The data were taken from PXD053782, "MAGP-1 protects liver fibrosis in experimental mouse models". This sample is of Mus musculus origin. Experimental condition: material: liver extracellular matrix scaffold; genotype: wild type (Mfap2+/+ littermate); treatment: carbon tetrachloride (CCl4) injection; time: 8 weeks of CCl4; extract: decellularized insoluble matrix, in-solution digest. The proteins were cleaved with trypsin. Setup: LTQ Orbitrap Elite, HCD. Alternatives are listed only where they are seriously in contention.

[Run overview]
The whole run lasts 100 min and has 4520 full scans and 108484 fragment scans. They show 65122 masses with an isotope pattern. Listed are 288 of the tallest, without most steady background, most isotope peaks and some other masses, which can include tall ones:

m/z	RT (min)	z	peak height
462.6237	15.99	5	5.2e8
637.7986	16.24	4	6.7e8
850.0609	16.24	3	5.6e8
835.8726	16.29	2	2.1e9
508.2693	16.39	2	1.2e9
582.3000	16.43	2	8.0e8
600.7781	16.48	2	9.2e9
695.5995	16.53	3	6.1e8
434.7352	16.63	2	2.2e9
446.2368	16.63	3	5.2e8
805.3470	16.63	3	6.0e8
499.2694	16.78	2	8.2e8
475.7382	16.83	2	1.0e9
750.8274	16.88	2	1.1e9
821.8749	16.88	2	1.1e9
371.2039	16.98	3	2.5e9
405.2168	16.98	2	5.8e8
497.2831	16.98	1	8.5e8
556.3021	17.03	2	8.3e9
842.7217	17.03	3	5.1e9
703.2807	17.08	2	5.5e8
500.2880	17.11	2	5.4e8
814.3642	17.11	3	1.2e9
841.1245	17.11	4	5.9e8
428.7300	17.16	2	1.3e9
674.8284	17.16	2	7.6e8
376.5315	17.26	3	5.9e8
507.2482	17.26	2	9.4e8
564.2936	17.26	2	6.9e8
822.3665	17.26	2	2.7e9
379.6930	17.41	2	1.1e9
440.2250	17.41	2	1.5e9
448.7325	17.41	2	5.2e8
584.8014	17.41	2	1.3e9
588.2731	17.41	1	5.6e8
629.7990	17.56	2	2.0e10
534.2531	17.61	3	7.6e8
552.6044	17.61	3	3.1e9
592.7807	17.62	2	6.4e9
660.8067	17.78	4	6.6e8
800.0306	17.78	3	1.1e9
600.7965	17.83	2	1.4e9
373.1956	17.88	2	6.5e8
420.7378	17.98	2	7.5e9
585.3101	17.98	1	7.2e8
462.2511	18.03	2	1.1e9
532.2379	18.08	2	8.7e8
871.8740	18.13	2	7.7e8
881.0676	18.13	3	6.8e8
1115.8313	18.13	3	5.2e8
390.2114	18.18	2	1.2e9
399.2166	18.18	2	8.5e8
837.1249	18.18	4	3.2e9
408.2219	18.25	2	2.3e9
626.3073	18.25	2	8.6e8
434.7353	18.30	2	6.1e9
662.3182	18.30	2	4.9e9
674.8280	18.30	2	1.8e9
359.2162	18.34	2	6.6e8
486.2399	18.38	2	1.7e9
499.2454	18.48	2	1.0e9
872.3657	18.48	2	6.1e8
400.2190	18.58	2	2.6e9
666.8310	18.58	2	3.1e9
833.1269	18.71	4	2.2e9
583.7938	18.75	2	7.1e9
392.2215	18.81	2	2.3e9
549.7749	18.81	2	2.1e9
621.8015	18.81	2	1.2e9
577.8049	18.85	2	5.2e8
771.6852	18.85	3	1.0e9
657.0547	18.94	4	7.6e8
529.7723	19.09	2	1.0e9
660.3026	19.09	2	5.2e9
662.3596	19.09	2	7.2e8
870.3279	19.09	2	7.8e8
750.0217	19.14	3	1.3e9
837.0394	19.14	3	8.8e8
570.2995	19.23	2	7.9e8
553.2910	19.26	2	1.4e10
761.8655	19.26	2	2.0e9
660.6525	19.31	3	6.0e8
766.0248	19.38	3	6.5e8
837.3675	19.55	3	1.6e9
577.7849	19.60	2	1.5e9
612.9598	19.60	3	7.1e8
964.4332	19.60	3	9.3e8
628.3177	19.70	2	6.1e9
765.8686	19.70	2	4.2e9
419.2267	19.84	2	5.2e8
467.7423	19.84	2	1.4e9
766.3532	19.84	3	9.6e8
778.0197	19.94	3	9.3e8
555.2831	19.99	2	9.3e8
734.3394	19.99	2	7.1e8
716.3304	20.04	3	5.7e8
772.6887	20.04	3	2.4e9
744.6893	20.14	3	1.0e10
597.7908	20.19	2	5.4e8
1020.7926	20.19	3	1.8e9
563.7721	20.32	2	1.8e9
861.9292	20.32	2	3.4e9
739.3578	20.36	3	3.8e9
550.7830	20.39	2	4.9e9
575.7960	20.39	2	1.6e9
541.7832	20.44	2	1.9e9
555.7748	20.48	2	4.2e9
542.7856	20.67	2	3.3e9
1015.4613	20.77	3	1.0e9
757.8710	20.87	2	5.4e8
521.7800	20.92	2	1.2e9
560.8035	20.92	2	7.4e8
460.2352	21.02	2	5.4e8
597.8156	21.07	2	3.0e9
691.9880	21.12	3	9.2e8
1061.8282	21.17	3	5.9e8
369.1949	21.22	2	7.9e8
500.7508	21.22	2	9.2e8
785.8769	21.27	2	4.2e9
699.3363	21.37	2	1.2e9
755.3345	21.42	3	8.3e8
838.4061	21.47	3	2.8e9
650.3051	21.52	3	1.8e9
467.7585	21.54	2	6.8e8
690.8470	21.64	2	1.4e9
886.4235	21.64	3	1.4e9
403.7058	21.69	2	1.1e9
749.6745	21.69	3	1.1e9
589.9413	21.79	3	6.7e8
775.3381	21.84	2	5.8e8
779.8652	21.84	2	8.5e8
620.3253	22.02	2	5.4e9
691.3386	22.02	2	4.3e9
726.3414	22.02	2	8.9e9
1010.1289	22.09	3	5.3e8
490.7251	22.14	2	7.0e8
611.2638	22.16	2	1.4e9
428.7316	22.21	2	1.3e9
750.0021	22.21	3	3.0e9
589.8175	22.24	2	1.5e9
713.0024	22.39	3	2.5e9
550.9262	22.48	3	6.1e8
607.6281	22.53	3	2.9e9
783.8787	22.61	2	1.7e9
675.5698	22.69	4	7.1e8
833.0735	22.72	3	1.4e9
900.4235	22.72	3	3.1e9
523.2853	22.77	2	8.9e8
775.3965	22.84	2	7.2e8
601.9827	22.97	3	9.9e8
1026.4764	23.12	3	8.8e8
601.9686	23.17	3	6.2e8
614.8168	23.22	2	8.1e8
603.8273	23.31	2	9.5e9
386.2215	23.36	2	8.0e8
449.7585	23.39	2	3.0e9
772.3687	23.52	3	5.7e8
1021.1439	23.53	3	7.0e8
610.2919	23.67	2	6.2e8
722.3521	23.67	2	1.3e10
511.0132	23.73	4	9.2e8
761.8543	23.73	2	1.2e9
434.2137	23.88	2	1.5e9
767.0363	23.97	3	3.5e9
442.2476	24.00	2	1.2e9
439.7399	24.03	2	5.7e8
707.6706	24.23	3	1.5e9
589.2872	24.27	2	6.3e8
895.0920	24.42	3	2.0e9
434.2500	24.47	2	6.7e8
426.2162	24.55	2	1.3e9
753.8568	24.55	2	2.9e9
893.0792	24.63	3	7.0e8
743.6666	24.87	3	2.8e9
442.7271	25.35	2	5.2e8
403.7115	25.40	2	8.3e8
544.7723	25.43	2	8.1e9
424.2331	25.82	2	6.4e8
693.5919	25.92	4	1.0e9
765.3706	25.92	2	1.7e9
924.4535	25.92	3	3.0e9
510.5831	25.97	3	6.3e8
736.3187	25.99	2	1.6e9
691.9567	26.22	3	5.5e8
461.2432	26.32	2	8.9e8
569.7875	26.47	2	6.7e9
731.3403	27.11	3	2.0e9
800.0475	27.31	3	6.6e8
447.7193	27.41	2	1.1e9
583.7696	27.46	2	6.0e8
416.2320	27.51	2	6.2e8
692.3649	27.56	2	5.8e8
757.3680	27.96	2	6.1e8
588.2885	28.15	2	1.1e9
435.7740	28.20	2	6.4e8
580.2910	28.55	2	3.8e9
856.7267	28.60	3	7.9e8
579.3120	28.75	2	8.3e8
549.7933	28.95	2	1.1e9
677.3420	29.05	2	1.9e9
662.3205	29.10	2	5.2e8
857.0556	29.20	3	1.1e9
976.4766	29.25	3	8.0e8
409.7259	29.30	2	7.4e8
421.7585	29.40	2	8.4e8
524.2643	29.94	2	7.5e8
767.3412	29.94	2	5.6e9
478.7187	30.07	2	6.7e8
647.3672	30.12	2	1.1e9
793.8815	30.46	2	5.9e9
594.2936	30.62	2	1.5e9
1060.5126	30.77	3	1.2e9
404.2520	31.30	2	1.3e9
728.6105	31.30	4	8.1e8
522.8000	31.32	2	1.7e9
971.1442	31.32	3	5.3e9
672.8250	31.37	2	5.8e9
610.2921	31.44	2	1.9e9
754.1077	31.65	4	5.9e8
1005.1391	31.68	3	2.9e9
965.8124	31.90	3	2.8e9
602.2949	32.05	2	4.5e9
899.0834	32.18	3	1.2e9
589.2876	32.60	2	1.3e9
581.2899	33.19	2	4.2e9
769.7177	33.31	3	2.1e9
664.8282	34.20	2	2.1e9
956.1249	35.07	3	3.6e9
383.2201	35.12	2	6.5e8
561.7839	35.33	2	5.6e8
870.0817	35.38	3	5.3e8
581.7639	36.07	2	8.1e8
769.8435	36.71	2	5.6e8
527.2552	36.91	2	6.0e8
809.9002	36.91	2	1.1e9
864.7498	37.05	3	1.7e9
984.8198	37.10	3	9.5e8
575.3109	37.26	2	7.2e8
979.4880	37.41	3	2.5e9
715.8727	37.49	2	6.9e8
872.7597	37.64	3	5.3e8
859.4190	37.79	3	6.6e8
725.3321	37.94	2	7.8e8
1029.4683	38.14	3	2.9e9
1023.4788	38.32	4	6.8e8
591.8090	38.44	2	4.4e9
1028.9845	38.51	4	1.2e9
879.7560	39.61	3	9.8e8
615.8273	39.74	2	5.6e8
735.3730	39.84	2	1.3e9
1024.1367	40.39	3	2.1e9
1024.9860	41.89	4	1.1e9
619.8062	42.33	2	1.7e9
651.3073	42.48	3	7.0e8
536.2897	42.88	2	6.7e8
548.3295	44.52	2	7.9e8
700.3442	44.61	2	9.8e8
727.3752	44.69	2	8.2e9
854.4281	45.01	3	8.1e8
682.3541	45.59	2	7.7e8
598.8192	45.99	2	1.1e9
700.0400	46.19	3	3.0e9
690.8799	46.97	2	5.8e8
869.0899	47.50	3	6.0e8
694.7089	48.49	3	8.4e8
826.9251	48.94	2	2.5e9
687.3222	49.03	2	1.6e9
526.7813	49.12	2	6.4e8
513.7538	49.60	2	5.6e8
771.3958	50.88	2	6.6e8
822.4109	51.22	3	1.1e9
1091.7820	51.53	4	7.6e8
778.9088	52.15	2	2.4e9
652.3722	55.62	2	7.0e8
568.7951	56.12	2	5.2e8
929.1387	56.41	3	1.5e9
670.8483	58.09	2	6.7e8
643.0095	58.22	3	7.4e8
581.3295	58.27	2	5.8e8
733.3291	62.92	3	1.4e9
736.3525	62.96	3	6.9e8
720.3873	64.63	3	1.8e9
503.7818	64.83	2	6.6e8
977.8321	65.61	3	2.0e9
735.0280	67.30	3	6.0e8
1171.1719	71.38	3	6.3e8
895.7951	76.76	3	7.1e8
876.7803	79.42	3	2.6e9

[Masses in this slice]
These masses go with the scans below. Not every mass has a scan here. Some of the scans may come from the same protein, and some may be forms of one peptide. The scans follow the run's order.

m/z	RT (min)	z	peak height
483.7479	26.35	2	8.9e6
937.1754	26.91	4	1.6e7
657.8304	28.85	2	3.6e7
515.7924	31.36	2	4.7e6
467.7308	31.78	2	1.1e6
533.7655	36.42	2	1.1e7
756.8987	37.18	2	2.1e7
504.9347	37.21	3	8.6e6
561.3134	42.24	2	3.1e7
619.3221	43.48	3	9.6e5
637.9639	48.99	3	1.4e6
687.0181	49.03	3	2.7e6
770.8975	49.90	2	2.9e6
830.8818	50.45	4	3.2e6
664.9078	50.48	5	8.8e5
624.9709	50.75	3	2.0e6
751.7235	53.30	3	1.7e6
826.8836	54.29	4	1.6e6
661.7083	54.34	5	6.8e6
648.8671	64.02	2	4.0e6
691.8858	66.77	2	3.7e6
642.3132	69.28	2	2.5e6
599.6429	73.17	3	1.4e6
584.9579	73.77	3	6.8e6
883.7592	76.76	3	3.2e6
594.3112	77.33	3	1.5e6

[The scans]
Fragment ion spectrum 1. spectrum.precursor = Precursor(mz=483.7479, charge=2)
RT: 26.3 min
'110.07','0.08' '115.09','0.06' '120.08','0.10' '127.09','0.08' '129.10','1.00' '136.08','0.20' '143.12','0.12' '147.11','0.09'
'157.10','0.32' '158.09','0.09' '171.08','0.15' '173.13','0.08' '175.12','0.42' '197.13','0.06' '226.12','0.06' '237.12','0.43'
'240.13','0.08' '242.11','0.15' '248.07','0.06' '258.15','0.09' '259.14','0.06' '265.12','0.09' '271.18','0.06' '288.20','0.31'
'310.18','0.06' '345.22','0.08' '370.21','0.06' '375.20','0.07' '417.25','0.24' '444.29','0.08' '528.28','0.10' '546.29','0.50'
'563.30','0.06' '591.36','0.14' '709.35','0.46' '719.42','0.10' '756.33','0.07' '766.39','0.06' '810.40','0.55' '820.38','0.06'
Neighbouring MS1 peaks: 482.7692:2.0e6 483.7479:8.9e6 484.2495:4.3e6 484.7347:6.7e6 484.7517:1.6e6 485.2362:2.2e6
Peak labels: y1 at 175.12; y2 at 288.20; y3 at 417.25; y4 at 546.29; y5 at 709.35; y6 at 810.40; b2 at 157.10; b3 at 258.15; y1-17 at 158.09; y2-17 at 271.18; y4-18 at 528.28; b3-18 at 240.13; a2 at 129.10; int(TY-28) at 237.12; int(TY) at 265.12; Imm-Y at 136.08
Top candidate: GVTYEELR
Est. probability: 99%
Next best: none in contention

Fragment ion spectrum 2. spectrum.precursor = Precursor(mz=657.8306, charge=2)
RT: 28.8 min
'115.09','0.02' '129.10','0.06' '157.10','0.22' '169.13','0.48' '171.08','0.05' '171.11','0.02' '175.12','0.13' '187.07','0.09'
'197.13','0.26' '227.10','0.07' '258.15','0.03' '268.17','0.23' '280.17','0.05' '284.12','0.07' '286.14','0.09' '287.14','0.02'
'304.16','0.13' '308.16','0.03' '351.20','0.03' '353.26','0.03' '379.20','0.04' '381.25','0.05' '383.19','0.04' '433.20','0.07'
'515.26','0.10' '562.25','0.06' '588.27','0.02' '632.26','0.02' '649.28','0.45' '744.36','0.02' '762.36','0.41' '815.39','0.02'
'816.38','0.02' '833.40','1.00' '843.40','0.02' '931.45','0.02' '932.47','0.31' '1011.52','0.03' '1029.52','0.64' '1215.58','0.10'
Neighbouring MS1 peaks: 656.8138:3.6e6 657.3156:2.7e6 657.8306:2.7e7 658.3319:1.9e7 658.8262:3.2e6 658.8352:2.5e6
Peak labels: y1 at 175.12; y2 at 304.16; y3 at 433.20; y4 at 562.25; y5 at 649.28; y6 at 762.36; y7 at 833.40; y8 at 932.47; y9 at 1029.52; y9(2+) at 515.26; y11 at 1215.58; b2 at 157.10; b3 at 286.14; b4 at 383.19; y2-17 at 287.14; y5-17 at 632.26; y6-18 at 744.36; y7-18 at 815.39; y7-17 at 816.38; a2 at 129.10; a3 at 258.15; int(PV-28) at 169.13; int(VA) at 171.11; int(GE) at 187.07; int(PV) at 197.13; int(EP) at 227.10; int(PVA) at 268.17; int(GEP) at 284.12; int(PVAL) at 381.25
Top candidate: VGEPVALSEEER
Est. probability: 99%
Next best: none in contention

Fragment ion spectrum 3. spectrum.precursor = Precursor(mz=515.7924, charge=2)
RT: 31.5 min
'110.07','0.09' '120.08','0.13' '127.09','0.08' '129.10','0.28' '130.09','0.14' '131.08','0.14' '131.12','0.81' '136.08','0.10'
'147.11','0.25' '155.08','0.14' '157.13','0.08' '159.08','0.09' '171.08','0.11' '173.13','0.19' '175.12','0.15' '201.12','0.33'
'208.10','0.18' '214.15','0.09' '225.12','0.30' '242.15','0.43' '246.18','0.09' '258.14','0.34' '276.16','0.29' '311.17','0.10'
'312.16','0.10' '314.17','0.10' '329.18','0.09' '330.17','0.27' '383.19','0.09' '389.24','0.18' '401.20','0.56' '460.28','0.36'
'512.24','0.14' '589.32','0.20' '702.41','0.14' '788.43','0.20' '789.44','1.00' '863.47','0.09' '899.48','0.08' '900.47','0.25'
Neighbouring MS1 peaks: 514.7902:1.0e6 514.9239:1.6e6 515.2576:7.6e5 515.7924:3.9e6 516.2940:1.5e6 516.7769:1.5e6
Peak labels: y1 at 147.11; y2 at 276.16; y3 at 389.24; y4 at 460.28; y5 at 589.32; y6 at 702.41; y7 at 789.44; b2 at 242.15; b3 at 329.18; y1-18 at 129.10; y1-17 at 130.09; y2-18 at 258.14; y8-18 at 899.48; y8-17 at 900.47; b2-17 at 225.12; b3-18 at 311.17; b3-17 at 312.16; a2 at 214.15; int(SL-28) at 173.13; int(SL) at 201.12; int(LEA) at 314.17; int(SLE) at 330.17; int(SLEA) at 401.20
Top candidate: LQSLEAIEK
Est. probability: 99%
Next best: none in contention

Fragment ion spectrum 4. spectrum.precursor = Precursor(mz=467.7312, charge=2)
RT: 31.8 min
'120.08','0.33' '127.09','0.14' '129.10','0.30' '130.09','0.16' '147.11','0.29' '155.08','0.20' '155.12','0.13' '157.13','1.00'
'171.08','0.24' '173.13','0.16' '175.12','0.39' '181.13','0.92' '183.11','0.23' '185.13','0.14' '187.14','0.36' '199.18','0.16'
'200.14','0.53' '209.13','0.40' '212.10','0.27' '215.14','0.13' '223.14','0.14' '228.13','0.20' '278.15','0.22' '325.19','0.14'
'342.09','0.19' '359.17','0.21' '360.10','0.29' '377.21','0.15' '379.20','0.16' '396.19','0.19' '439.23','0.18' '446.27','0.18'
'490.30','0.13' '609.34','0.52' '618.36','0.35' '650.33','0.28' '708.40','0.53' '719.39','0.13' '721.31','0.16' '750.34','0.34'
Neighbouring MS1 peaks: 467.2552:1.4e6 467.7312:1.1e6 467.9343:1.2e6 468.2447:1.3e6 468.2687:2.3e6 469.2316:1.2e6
Peak labels: y1 at 147.11; y2 at 278.15; y6 at 750.34; b2 at 185.13; y1-18 at 129.10; y1-17 at 130.09; a2 at 157.13
Top candidate: AIEDDLMK
Est. probability: 90%
Next best: none in contention

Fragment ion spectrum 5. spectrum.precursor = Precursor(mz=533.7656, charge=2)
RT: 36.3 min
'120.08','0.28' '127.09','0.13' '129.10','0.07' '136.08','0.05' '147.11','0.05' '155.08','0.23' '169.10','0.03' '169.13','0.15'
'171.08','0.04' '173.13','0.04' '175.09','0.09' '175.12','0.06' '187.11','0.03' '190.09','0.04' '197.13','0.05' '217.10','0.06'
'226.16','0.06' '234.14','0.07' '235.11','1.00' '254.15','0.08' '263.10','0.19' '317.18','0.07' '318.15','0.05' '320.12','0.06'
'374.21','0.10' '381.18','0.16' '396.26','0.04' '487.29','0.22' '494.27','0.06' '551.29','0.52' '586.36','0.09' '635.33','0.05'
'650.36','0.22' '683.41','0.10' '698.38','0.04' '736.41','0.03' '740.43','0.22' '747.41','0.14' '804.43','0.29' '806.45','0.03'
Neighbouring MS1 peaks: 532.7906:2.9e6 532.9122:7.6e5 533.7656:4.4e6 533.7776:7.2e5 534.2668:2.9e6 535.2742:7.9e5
Peak labels: y1 at 147.11; y2 at 234.14; y3 at 381.18; y4 at 494.27; y5 at 551.29; y6 at 650.36; y7 at 747.41; y7(2+) at 374.21; y8 at 804.43; b2 at 263.10; b3 at 320.12; y1-18 at 129.10; y3-64 at 317.18; y5-64 at 487.29; y6-64 at 586.36; y7-64 at 683.41; y8-64 at 740.43; a2 at 235.11; int(GP-28) at 127.09; int(GP) at 155.08; int(PV-28) at 169.13; int(PV) at 197.13; int(GPV) at 254.15; int(GIM[Oxidation]) at 318.15; Imm-F at 120.08
Top candidate: DFGPVGIM[Oxidation]SK
Est. probability: 99%
Next best: none in contention

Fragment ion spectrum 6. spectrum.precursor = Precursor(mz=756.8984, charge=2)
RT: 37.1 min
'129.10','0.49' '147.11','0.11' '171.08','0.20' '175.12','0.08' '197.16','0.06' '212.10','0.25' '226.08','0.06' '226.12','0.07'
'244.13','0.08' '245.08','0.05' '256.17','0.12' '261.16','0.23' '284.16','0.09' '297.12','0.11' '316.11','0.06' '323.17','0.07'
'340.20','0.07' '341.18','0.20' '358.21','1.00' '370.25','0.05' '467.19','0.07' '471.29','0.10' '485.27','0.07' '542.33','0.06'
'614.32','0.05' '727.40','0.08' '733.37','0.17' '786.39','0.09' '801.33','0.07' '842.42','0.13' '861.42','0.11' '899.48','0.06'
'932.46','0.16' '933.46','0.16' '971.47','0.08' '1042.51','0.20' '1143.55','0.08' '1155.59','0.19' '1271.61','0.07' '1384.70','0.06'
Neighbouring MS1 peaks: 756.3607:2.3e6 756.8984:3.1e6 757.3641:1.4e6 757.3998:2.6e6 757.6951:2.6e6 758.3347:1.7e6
Peak labels: y1 at 147.11; y2 at 261.16; y3 at 358.21; y4 at 471.29; y5 at 542.33; y7 at 786.39; y8 at 899.48; y10 at 1143.55; y11 at 1271.61; y12 at 1384.70; b3 at 370.25; b4 at 485.27; b5 at 614.32; b6 at 727.40; b7 at 842.42; b8 at 971.47; b9 at 1042.51; b10 at 1155.59; y1-18 at 129.10; y2-17 at 244.13; y3-18 at 340.20; y3-17 at 341.18; int(PN) at 212.10; int(DE) at 245.08; int(DEA) at 316.11
Top candidate: KLQDEIDEALPNK
Est. probability: 99%
Next best: none in contention

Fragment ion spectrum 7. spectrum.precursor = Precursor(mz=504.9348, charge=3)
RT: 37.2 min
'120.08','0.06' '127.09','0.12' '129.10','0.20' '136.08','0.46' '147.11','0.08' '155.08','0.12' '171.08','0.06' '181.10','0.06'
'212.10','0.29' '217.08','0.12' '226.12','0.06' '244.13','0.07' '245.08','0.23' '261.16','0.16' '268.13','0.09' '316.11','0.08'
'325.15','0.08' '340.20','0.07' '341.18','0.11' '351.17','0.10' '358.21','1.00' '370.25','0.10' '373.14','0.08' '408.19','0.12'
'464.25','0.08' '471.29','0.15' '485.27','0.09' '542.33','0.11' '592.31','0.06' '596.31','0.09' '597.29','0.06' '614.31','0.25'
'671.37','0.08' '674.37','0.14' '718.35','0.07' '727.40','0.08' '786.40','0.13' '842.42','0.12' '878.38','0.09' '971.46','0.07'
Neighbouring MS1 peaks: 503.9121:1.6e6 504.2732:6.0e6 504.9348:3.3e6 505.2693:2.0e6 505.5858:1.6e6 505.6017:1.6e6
The same neutral mass as scan 6, at another charge and at about the same time. Recurring here: scan 6's b7, b8, y1, y2, y3, y4, y5 and y7.
Peak labels: y1 at 147.11; y2 at 261.16; y3 at 358.21; y4 at 471.29; y5 at 542.33; y6 at 671.37; y7 at 786.40; b3 at 370.25; b4 at 485.27; b5 at 614.31; b6 at 727.40; b7 at 842.42; b8 at 971.46; y1-18 at 129.10; y2-17 at 244.13; y3-18 at 340.20; y3-17 at 341.18; b5-18 at 596.31; b5-17 at 597.29; int(PN) at 212.10; int(DE-28) at 217.08; int(DE) at 245.08; int(DEA) at 316.11; int(QDE) at 373.14
Top candidate: KLQDEIDEALPNK
Est. probability: 99%
Next best: none in contention

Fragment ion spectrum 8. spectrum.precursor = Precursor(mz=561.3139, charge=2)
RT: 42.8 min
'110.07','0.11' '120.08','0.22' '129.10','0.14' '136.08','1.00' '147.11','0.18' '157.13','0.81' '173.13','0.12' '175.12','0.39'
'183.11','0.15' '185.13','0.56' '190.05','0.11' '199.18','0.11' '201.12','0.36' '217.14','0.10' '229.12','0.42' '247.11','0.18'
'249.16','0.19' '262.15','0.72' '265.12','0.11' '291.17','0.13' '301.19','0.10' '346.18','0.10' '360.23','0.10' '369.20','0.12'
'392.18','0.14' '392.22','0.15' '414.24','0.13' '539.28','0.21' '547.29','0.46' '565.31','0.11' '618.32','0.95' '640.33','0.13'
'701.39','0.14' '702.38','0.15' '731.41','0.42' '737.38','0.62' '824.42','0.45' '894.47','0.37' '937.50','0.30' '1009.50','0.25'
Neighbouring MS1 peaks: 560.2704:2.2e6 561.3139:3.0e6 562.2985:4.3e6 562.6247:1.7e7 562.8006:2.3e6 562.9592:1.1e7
Peak labels: y1 at 147.11; y3 at 291.17; y4 at 392.22; y5 at 539.28; y6 at 640.33; y7 at 737.38; y7(2+) at 369.20; y8 at 824.42; y9 at 937.50; b2 at 185.13; y1-18 at 129.10; a2 at 157.13; int(PTF) at 346.18; Imm-F at 120.08
Top candidate: ALLSPTFTSGK
Est. probability: 99%
Next best: none in contention
Likely interfering peptide: IDYIAGLDSR, 2+, precursor 561.79. Ions: y1 at 175.12; b2 at 229.12; y2 at 262.15; b3 at 392.18; y5 at 547.29; y6 at 618.32; y7 at 731.41; y8 at 894.47; y9 at 1009.50

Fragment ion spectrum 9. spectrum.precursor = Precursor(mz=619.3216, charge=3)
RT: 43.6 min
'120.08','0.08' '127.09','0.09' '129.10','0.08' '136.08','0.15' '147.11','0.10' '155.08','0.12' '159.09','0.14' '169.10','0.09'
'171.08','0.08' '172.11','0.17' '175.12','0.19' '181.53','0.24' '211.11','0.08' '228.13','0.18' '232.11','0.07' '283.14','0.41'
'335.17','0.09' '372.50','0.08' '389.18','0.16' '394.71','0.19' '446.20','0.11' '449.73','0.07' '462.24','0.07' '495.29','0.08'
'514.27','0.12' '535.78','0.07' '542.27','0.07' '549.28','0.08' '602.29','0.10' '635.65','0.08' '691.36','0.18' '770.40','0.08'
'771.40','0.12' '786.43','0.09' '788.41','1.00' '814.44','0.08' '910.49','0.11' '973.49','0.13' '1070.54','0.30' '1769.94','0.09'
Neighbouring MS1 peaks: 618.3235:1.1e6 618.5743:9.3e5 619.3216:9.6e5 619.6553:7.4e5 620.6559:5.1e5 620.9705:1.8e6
Peak labels: y1 at 175.12; y4 at 549.28; y6 at 691.36; y7 at 788.41; y7(2+) at 394.71; y9 at 973.49; y10 at 1070.54; y10(2+) at 535.78; b2 at 228.13; b5 at 495.29; b7 at 786.43; y7-18 at 770.40; y7-17 at 771.40; y8-18(2+) at 449.73; b2-17 at 211.11; int(GP-28) at 127.09; int(GP) at 155.08; int(PA) at 169.10; int(QPG) at 283.14; int(PYQ) at 389.18; int(GPYQ) at 446.20; Imm-Y at 136.08
Top candidate: VQLGPYQPGQPAAC[Carbamidomethyl]TLR
Est. probability: 99%
Next best: none in contention

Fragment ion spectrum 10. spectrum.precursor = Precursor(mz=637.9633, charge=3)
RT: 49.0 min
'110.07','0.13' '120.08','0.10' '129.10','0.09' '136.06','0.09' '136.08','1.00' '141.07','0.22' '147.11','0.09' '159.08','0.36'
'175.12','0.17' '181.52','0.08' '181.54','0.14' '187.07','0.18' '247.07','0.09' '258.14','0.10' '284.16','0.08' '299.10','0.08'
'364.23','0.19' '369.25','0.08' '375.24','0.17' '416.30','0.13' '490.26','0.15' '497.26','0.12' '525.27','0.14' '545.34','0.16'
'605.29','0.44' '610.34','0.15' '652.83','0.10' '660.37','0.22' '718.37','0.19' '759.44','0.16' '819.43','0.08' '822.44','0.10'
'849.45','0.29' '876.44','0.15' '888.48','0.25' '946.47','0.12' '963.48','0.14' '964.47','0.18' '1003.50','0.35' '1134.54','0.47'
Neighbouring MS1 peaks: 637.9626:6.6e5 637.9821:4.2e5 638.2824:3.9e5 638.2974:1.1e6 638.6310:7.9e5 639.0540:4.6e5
Peak labels: y1 at 147.11; y3 at 416.30; y4 at 545.34; y5 at 660.37; y6 at 759.44; y7 at 888.48; y8 at 1003.50; y9 at 1134.54; y11(2+) at 652.83; b2 at 187.07; y1-18 at 129.10; a2 at 159.08; int(MD) at 247.07; int(SGI) at 258.14; Imm-Y at 136.08
Top candidate: GEYGNSGIMDEVDELRK
Est. probability: 99%
Next best: none in contention
Likely interfering peptide: ILHIEGGEVSGTIDDSIR, 3+, precursor 637.67. Ions: y1 at 175.12; b3 at 364.23; y3 at 375.24; y4 at 490.26; y5 at 605.29; y6 at 718.37; b8 at 849.45; y8 at 876.44

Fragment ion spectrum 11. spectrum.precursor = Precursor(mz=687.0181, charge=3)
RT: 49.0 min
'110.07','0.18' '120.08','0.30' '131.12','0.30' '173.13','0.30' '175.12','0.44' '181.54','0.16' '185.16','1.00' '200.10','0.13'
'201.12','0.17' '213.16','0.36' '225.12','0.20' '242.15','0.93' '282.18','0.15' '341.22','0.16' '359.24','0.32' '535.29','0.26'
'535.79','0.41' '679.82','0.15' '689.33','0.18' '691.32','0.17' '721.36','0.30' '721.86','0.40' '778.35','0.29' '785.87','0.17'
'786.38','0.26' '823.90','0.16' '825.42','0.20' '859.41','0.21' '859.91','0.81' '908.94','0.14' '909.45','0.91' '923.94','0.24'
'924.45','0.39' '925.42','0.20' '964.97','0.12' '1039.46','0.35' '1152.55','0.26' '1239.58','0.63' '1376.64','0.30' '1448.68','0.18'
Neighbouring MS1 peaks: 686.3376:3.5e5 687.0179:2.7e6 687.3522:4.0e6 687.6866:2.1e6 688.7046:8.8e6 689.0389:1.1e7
Peak labels: y1 at 175.12; y5 at 691.32; y6 at 778.35; y7 at 925.42; y8 at 1039.46; y9 at 1152.55; y10 at 1239.58; y11 at 1376.64; y14(2+) at 823.90; y16(2+) at 923.94; b2 at 213.16; y11-18(2+) at 679.82; b3-18 at 282.18; a2 at 185.16; int(LS-28) at 173.13; int(AQ) at 200.10; int(LS) at 201.12; Imm-H at 110.07; Imm-F at 120.08; y16(2+) M+1 at 924.45
Top candidate: VLSIAQAHSLNFSC[Carbamidomethyl]EQVR
Est. probability: 99%
Next best: none in contention

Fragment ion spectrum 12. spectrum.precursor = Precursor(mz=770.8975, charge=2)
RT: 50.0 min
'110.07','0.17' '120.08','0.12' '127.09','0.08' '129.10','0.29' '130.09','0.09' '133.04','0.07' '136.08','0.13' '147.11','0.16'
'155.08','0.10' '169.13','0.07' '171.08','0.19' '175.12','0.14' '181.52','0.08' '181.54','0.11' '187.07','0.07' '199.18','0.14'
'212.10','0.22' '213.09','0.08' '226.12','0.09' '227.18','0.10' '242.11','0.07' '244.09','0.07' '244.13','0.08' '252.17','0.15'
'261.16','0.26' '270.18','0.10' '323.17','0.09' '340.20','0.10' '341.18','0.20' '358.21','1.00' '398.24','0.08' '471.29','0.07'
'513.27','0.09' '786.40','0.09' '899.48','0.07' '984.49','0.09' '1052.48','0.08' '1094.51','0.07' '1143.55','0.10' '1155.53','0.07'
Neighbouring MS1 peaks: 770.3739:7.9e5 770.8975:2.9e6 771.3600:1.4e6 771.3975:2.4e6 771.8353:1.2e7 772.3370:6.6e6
Compared with scan 7, this peptide measures about 28.00 Da heavier. Recurring here: that scan's y1, y2, y3, y4 and y7. Moved by the same mass: that scan's b3 to 398.24, b4 to 513.27.
Peak labels: y1 at 147.11; y2 at 261.16; y3 at 358.21; y4 at 471.29; y7 at 786.40; y8 at 899.48; y10 at 1143.55; b2 at 270.18; b3 at 398.24; b4 at 513.27; y1-17 at 130.09; y2-17 at 244.13; y3-18 at 340.20; y3-17 at 341.18; b2-18 at 252.17; b9-18 at 1052.48; a1 at 129.10; int(PN) at 212.10; int(QD) at 244.09
Top candidate: [Formyl]-KLQDEIDEALPNK
Est. probability: 80%
Next best: another sequence or form (confidence 20%)

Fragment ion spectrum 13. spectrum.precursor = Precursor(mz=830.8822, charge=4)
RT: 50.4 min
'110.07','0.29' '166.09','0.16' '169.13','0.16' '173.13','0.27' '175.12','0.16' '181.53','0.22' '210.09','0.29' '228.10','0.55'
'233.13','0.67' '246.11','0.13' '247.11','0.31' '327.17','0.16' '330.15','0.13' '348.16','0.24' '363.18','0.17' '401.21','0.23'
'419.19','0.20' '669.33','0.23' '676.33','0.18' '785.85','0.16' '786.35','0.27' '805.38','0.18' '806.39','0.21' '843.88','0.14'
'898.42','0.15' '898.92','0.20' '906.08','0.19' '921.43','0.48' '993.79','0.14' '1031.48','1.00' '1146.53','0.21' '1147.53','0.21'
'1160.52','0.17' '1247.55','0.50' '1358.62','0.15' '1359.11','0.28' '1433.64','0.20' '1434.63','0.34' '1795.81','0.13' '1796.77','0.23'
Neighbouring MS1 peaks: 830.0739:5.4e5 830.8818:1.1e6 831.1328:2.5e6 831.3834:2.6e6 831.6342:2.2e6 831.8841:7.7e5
Peak labels: y1 at 175.12; y3 at 401.21; y5 at 676.33; y6 at 805.38; y8 at 1031.48; y9 at 1160.52; y10 at 1247.55; y11 at 1433.64; y12(2+) at 785.85; y14 at 1795.81; y14(2+) at 898.42; y22(2+) at 1358.62; y22(3+) at 906.08; b3 at 246.11; b3-18 at 228.10; b4-18 at 327.17; int(VM[Oxidation]) at 247.11; int(TVM[Oxidation]-18) at 330.15; int(TVM[Oxidation]) at 348.16; int(PQH) at 363.18; int(PSYA) at 419.19; int(PSYALH) at 669.33; Imm-H at 110.07; y12(2+) M+1 at 786.35; y14(2+) M+1 at 898.92; y11 M+1 at 1434.63
Top candidate: GSTVM[Oxidation]IPSYALHHDPQHWSEPEEFQPER
Est. probability: 90%
Next best: none in contention

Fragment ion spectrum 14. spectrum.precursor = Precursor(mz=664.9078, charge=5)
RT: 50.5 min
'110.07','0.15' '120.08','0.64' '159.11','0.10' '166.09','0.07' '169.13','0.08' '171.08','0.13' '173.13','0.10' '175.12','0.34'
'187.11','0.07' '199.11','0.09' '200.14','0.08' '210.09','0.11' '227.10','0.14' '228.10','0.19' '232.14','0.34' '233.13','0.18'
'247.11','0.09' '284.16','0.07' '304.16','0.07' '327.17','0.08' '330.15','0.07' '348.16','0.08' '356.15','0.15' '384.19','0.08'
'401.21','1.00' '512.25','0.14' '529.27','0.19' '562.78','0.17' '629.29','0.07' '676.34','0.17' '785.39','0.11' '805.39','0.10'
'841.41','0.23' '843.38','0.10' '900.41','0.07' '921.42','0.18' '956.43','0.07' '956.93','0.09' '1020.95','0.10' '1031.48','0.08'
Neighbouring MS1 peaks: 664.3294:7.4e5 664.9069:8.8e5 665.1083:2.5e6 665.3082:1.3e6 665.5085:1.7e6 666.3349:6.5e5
Same neutral mass as scan 13, at another charge and at about the same time. Shared peaks include that scan's y1, y3, y5, y6 and y8.
Peak labels: y1 at 175.12; y2 at 304.16; y3 at 401.21; y4 at 529.27; y5 at 676.34; y6 at 805.39; y8 at 1031.48; y3-17 at 384.19; y4-17 at 512.25; b3-18 at 228.10; b4-18 at 327.17; int(EP-28) at 199.11; int(EP) at 227.10; int(VM[Oxidation]) at 247.11; int(TVM[Oxidation]-18) at 330.15; int(TVM[Oxidation]) at 348.16; int(EPE) at 356.15; Imm-H at 110.07; Imm-F at 120.08
Top candidate: GSTVM[Oxidation]IPSYALHHDPQHWSEPEEFQPER
Est. probability: 85%
Next best: another sequence or form (confidence 15%)

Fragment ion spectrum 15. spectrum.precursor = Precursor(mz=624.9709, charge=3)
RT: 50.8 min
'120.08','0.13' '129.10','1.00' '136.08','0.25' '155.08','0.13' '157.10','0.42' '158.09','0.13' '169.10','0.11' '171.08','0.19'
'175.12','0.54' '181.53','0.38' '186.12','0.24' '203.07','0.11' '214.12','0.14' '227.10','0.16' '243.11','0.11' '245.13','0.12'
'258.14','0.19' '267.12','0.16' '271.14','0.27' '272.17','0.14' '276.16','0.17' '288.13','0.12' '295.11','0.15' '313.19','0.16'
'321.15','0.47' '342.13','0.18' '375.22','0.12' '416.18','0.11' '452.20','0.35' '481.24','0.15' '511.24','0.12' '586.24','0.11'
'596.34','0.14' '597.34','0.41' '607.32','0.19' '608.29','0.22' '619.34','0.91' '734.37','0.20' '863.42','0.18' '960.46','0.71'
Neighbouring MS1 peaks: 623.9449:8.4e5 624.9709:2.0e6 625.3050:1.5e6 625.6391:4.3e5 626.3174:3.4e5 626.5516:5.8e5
Peak labels: y2 at 276.16; y3 at 375.22; y5 at 619.34; y6 at 734.37; y7 at 863.42; y8 at 960.46; b2 at 157.10; b3 at 271.14; y2-18 at 258.14; a2 at 129.10; int(VN-28) at 186.12; int(DS) at 203.07; int(VN) at 214.12; int(PE) at 227.10; int(PF) at 245.13; int(VNV) at 313.19; int(PED) at 342.13; int(NVDS) at 416.18; Imm-F at 120.08
Top candidate: GVNVDSLNNPEDPFVEK
Est. probability: 99%
Next best: none in contention

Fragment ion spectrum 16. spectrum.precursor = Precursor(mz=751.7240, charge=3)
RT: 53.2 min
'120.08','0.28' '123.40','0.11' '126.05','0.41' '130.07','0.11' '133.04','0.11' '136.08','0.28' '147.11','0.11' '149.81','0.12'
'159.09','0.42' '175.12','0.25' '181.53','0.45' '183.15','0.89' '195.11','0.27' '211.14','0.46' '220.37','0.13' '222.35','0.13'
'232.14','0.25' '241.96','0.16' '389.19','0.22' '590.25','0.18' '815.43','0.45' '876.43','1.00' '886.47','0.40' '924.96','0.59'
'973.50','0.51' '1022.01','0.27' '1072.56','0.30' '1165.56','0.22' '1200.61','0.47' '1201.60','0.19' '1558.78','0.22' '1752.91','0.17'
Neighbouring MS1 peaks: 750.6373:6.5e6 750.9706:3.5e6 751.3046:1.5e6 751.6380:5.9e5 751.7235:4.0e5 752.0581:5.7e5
Peak labels: y1 at 175.12; y7 at 815.43; y8 at 886.47; y9 at 1072.56; y11 at 1200.61; y16(2+) at 876.43; y17(2+) at 924.96; y18(2+) at 973.50; y19(2+) at 1022.01; b2 at 211.14; a2 at 183.15; int(PP) at 195.11; int(PPGH) at 389.19; Imm-Y at 136.08; Imm-W at 159.09
Top candidate: LPPPPPPGHYGAWAAQELQAR
Est. probability: 90%
Next best: none in contention

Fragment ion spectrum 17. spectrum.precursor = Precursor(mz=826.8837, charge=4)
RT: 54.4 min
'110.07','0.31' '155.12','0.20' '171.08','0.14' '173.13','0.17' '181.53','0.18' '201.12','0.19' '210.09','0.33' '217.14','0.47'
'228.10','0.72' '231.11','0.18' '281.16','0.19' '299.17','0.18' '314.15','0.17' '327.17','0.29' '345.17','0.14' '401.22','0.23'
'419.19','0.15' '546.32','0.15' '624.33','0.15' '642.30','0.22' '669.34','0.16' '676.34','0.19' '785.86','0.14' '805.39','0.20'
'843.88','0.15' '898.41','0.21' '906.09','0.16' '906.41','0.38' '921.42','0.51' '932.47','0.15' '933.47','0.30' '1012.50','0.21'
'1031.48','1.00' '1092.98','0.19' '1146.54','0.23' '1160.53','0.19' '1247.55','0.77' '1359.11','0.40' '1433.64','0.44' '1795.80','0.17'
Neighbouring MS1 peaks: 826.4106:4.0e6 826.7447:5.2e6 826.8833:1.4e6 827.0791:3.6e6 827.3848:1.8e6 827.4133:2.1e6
Against scan 13, the neutral mass is about 15.99 Da lighter. Shared peaks include that scan's y8, y9, y10, y11, y12(2+), y14, y14(2+) and y22(3+).
Peak labels: y3 at 401.22; y5 at 676.34; y6 at 805.39; y8 at 1031.48; y9 at 1160.53; y10 at 1247.55; y11 at 1433.64; y12(2+) at 785.86; y14 at 1795.80; y14(2+) at 898.41; y17(2+) at 1092.98; y22(3+) at 906.09; b4 at 345.17; b3-18 at 228.10; b4-18 at 327.17; int(TV-28) at 173.13; int(TV) at 201.12; int(VM) at 231.11; int(PSYA) at 419.19; int(PSYALH) at 669.34; Imm-H at 110.07; y22(3+) M+1 at 906.41
Top candidate: GSTVMIPSYALHHDPQHWSEPEEFQPER
Est. probability: 90%
Next best: none in contention

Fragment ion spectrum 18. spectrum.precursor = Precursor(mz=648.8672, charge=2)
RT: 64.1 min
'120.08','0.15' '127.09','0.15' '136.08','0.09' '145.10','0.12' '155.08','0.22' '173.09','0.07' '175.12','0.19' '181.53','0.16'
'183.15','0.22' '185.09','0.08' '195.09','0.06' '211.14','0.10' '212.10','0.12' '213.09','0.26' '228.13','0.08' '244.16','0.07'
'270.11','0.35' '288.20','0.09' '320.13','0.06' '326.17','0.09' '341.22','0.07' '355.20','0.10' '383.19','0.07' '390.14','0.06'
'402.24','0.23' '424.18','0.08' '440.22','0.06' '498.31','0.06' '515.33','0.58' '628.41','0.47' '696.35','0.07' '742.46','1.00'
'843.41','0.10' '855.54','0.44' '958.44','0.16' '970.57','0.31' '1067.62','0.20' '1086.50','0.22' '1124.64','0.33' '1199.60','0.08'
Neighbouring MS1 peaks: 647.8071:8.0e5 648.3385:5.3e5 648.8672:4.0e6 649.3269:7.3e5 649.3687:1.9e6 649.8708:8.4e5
Peak labels: y1 at 175.12; y2 at 288.20; y3 at 402.24; y4 at 515.33; y5 at 628.41; y6 at 742.46; y7 at 855.54; y8 at 970.57; y9 at 1067.62; y10 at 1124.64; b2 at 173.09; y4-17 at 498.31; b2-18 at 155.08; b3-18 at 212.10; b5-18 at 424.18; a2 at 145.10; int(PD-28) at 185.09; int(PD) at 213.09; int(LN) at 228.13; int(GPD) at 270.11; int(PDL) at 326.17; int(LNI) at 341.22; int(GPDL) at 383.19; int(PDLN) at 440.22
Top candidate: ATGPDLNILNLR
Est. probability: 99%
Next best: none in contention

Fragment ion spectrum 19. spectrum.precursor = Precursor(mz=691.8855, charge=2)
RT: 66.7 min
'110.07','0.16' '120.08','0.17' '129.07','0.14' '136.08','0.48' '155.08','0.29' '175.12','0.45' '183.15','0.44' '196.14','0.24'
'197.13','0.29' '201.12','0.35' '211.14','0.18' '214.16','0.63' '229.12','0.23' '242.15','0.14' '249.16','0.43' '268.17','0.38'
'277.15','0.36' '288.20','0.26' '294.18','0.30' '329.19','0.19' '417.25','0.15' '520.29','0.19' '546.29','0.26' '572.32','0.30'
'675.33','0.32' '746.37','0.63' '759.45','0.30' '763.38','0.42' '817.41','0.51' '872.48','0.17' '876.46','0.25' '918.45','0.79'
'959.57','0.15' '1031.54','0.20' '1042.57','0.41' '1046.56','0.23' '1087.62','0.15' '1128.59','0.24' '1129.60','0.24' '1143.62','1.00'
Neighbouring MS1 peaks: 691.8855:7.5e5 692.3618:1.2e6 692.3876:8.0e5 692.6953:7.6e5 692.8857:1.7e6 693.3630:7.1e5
Peak labels: y1 at 175.12; y3 at 329.19; b2 at 229.12; a2 at 201.12
Top candidate: DLIGIDNLVTPGR
Est. probability: 90%
Next best: none in contention
Likely interfering peptide: YLLSQSSPAPLTAAEEELR, 3+, precursor 692.36. Ions: b2 at 277.15; y2 at 288.20; y3 at 417.25; y4 at 546.29; y5 at 675.33; y6 at 746.37; y7 at 817.41; y8 at 918.45; y9 at 1031.54; y10 at 1128.59

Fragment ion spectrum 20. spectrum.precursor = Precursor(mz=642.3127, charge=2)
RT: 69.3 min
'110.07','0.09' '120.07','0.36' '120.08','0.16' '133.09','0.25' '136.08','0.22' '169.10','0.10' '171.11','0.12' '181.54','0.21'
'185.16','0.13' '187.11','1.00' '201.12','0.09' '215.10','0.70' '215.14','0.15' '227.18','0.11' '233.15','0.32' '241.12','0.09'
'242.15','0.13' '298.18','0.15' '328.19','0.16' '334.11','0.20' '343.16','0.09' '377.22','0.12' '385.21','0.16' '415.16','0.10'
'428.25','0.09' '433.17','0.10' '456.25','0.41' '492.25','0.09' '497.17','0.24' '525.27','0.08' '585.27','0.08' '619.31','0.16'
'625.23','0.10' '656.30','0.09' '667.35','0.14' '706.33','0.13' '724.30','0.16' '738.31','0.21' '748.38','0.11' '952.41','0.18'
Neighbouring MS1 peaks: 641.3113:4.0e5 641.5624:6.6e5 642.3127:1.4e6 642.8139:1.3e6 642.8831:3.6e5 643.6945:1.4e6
Peak labels: y1 at 120.07; y2 at 233.15; b2 at 215.10; b3 at 328.19; b4 at 385.21; b5 at 456.25; b6 at 619.31; b7 at 706.33; b9 at 952.41; y2-18 at 215.14; a2 at 187.11; int(LG) at 171.11; int(LGA) at 242.15; int(SMD) at 334.11; int(SMDV) at 433.17; int(YSMD) at 497.17; Imm-Y at 136.08
Top candidate: DVLGAYSMDVIT
Est. probability: 99%
Next best: none in contention

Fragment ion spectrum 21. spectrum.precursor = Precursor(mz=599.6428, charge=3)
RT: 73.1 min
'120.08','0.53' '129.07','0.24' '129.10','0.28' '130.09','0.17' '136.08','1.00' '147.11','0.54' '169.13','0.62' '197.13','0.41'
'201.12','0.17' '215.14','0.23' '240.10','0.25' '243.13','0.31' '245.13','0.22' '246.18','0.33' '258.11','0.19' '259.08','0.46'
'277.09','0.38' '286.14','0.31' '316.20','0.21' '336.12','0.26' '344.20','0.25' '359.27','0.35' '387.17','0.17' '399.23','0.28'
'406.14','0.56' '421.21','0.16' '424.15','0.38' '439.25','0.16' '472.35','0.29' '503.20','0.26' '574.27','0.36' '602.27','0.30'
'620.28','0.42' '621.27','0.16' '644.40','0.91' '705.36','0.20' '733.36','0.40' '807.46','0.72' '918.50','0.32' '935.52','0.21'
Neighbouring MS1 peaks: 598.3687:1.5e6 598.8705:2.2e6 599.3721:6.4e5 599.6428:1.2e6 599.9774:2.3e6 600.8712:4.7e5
Peak labels: y1 at 147.11; y2 at 246.18; y3 at 359.27; y4 at 472.35; y6 at 644.40; y7 at 807.46; y8 at 935.52; b2 at 277.09; b3 at 424.15; b5 at 620.28; b6 at 733.36; y1-18 at 129.10; y1-17 at 130.09; y8-17 at 918.50; b2-18 at 259.08; b3-18 at 406.14; b4-18 at 503.20; b5-18 at 602.27; a6 at 705.36; int(PV-28) at 169.13; int(PV) at 197.13; int(IE-28) at 215.14; int(EQ-18) at 240.10; int(IE) at 243.13; int(FP) at 245.13; int(EQ) at 258.11; int(GDI) at 286.14; int(YGD) at 336.12; int(FPV) at 344.20; int(GDIL) at 399.23; int(PVIE) at 439.25; Imm-F at 120.08; Imm-Y at 136.08
Top candidate: EM[Oxidation]FPVIEQYGDILVK
Est. probability: 99%
Next best: none in contention

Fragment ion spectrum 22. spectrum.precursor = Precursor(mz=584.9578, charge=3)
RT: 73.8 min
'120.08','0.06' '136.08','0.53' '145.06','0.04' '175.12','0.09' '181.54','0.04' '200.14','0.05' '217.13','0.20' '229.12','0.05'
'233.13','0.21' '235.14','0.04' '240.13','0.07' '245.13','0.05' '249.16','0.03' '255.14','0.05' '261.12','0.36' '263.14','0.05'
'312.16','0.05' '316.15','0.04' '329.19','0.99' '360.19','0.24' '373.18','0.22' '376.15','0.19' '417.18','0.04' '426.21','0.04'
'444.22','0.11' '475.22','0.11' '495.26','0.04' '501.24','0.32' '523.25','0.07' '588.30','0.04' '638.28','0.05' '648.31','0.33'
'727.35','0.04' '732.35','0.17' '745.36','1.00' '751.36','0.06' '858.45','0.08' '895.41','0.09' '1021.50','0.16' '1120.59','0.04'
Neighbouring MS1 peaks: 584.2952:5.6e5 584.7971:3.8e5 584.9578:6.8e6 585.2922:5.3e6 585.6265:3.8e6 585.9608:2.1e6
Peak labels: y1 at 175.12; y3 at 329.19; y4 at 444.22; y5 at 501.24; y6 at 648.31; y7 at 745.36; y7(2+) at 373.18; y8 at 858.45; y9 at 1021.50; y10 at 1120.59; b2 at 145.06; b7 at 732.35; b8 at 895.41; y2-17 at 255.14; y3-17 at 312.16; y4-18 at 426.21; y6-17(2+) at 316.15; b3-18 at 240.13; int(PF-28) at 217.13; int(ID) at 229.12; int(PY-28) at 233.13; int(YV-28) at 235.14; int(PF) at 245.13; int(PY) at 261.12; int(YV) at 263.14; int(PYV) at 360.19; int(DPY) at 376.15; int(PFGN[Deamidated]) at 417.18; int(DPYV) at 475.22; int(PYVY) at 523.25; Imm-F at 120.08; Imm-Y at 136.08
Top candidate: GSIDPYVYLPFGN[Deamidated]GPR
Est. probability: 99%
Next best: none in contention

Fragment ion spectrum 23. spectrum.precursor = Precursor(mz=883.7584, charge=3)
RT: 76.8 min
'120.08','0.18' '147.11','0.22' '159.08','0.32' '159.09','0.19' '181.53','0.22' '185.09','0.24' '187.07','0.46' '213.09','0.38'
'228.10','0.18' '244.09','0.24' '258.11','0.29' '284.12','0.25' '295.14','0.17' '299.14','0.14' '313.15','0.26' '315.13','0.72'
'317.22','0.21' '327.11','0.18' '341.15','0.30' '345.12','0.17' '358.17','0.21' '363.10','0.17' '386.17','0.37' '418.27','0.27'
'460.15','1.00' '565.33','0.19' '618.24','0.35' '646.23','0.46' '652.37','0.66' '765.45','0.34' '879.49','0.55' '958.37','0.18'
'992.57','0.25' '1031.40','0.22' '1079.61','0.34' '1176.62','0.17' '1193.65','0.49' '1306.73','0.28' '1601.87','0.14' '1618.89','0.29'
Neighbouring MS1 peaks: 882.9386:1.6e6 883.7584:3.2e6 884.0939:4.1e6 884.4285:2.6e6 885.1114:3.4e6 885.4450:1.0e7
Peak labels: y1 at 147.11; y3 at 317.22; y4 at 418.27; y5 at 565.33; y6 at 652.37; y7 at 765.45; y8 at 879.49; y9 at 992.57; y10 at 1079.61; y11 at 1193.65; y12 at 1306.73; y15 at 1618.89; b2 at 187.07; b3 at 258.11; b4 at 315.13; b5 at 386.17; b10 at 1031.40; y11-17 at 1176.62; a2 at 159.08; a5 at 358.17; int(PS) at 185.09; int(PSQ-18) at 295.14; int(PSQ) at 313.15; int(PSC[Carbamidomethyl]-18) at 327.11; int(PSC[Carbamidomethyl]) at 345.12; int(SC[Carbamidomethyl]D) at 363.10; int(PSC[Carbamidomethyl]D) at 460.15; int(PSC[Carbamidomethyl]DW) at 646.23; Imm-F at 120.08; Imm-W at 159.09
Top candidate: DAAGAPSC[Carbamidomethyl]DWPSQLNSLNLSFTGLK
Est. probability: 99%
Next best: none in contention

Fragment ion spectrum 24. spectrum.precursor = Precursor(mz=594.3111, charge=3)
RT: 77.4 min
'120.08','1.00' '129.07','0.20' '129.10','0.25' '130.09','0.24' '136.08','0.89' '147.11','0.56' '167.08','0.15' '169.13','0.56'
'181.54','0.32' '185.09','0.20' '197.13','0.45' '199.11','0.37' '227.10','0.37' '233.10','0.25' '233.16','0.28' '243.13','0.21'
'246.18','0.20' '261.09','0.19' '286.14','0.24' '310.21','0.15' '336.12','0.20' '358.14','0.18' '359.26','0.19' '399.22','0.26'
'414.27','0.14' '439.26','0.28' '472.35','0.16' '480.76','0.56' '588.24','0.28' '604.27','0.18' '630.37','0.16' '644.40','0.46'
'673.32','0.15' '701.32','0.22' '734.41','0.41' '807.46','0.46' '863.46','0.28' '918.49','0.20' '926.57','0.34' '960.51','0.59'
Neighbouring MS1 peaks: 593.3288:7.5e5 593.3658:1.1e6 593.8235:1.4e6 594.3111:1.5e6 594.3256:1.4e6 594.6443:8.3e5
Compared with scan 21, the neutral mass is about 16.00 Da lighter. Recurring here: that scan's y1, y2, y3, y4, y6 and y7. Shifted by that mass: that scan's b2 to 261.09, b5 to 604.27.
Peak labels: y1 at 147.11; y2 at 246.18; y3 at 359.26; y4 at 472.35; y6 at 644.40; y7 at 807.46; b2 at 261.09; b5 at 604.27; y1-18 at 129.10; y1-17 at 130.09; y8-17 at 918.49; a2 at 233.10; int(GDI) at 286.14; int(PVI) at 310.21; int(YGD) at 336.12; int(GDIL) at 399.22; int(PVIE) at 439.26; Imm-F at 120.08; Imm-Y at 136.08
Top candidate: EMFPVIEQYGDILVK
Est. probability: 99%
Next best: none in contention

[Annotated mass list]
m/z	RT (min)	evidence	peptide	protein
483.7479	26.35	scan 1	GVTYEELR	Ociad1
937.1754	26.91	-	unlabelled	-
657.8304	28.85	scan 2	VGEPVALSEEER	Sf3b2
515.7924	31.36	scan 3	LQSLEAIEK	Filip1l
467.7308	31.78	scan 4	AIEDDLMK	Filip1l
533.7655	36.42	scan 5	DFGPVGIM[Oxidation]SK	Cyp3a11
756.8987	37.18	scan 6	KLQDEIDEALPNK	Cyp3a11
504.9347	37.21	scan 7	KLQDEIDEALPNK	Cyp3a11
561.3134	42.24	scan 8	ALLSPTFTSGK	Cyp3a11 (or a close relative)
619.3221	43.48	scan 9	VQLGPYQPGQPAAC[Carbamidomethyl]TLR	Frmd8
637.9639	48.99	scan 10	GEYGNSGIMDEVDELRK	Filip1l
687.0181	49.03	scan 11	VLSIAQAHSLNFSC[Carbamidomethyl]EQVR	Cd14
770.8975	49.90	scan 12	[Formyl]-KLQDEIDEALPNK (uncertain)	Cyp3a11, if the peptide is right
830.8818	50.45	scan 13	GSTVM[Oxidation]IPSYALHHDPQHWSEPEEFQPER	Cyp3a11
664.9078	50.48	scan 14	GSTVM[Oxidation]IPSYALHHDPQHWSEPEEFQPER	Cyp3a11
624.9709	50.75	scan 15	GVNVDSLNNPEDPFVEK	Cyp3a11 (or a close relative)
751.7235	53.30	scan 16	LPPPPPPGHYGAWAAQELQAR	Sf3b2
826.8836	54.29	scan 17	GSTVMIPSYALHHDPQHWSEPEEFQPER	Cyp3a11
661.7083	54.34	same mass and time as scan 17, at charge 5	GSTVMIPSYALHHDPQHWSEPEEFQPER	Cyp3a11
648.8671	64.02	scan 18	ATGPDLNILNLR	Cd14
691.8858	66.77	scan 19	DLIGIDNLVTPGR	Farp1
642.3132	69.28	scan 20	DVLGAYSMDVIT	Cyp3a11
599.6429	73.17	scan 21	EM[Oxidation]FPVIEQYGDILVK	Cyp3a11 (or a close relative)
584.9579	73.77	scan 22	GSIDPYVYLPFGN[Deamidated]GPR	Cyp3a11 (or a close relative)
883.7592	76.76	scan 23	DAAGAPSC[Carbamidomethyl]DWPSQLNSLNLSFTGLK	Cd14
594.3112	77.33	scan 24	EMFPVIEQYGDILVK	Cyp3a11 (or a close relative)

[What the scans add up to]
- Scans 2 and 16: 2 peptides of Splicing factor 3B subunit 2 (Sf3b2, Q3UJB0). These scans cover residues 15-35 and 135-146 of its 878 residues.
- Scans 3, 4 and 10: 3 peptides of Filamin A-interacting protein 1-like (Filip1l, Q6P6L0). These scans cover residues 359-375, 590-598 and 642-649 of its 1131 residues.
- Scans 5, 6, 7, 8, 13, 14, 15, 17, 20, 21, 22 and 24: 8 peptides of Cytochrome P450 3A11 (Cyp3a11, Q64459). These scans cover residues 107-116, 131-141, 144-158, 174-185, 190-206, 331-343, 392-419 and 426-441 of its 504 residues. 4 of the peptides could also come from a close relative. Scan 12 may belong here too.
- Scans 11, 18 and 23: 3 peptides of Monocyte differentiation antigen CD14 (Cd14, P10810). These scans cover residues 135-146, 170-187 and 259-283 of its 366 residues.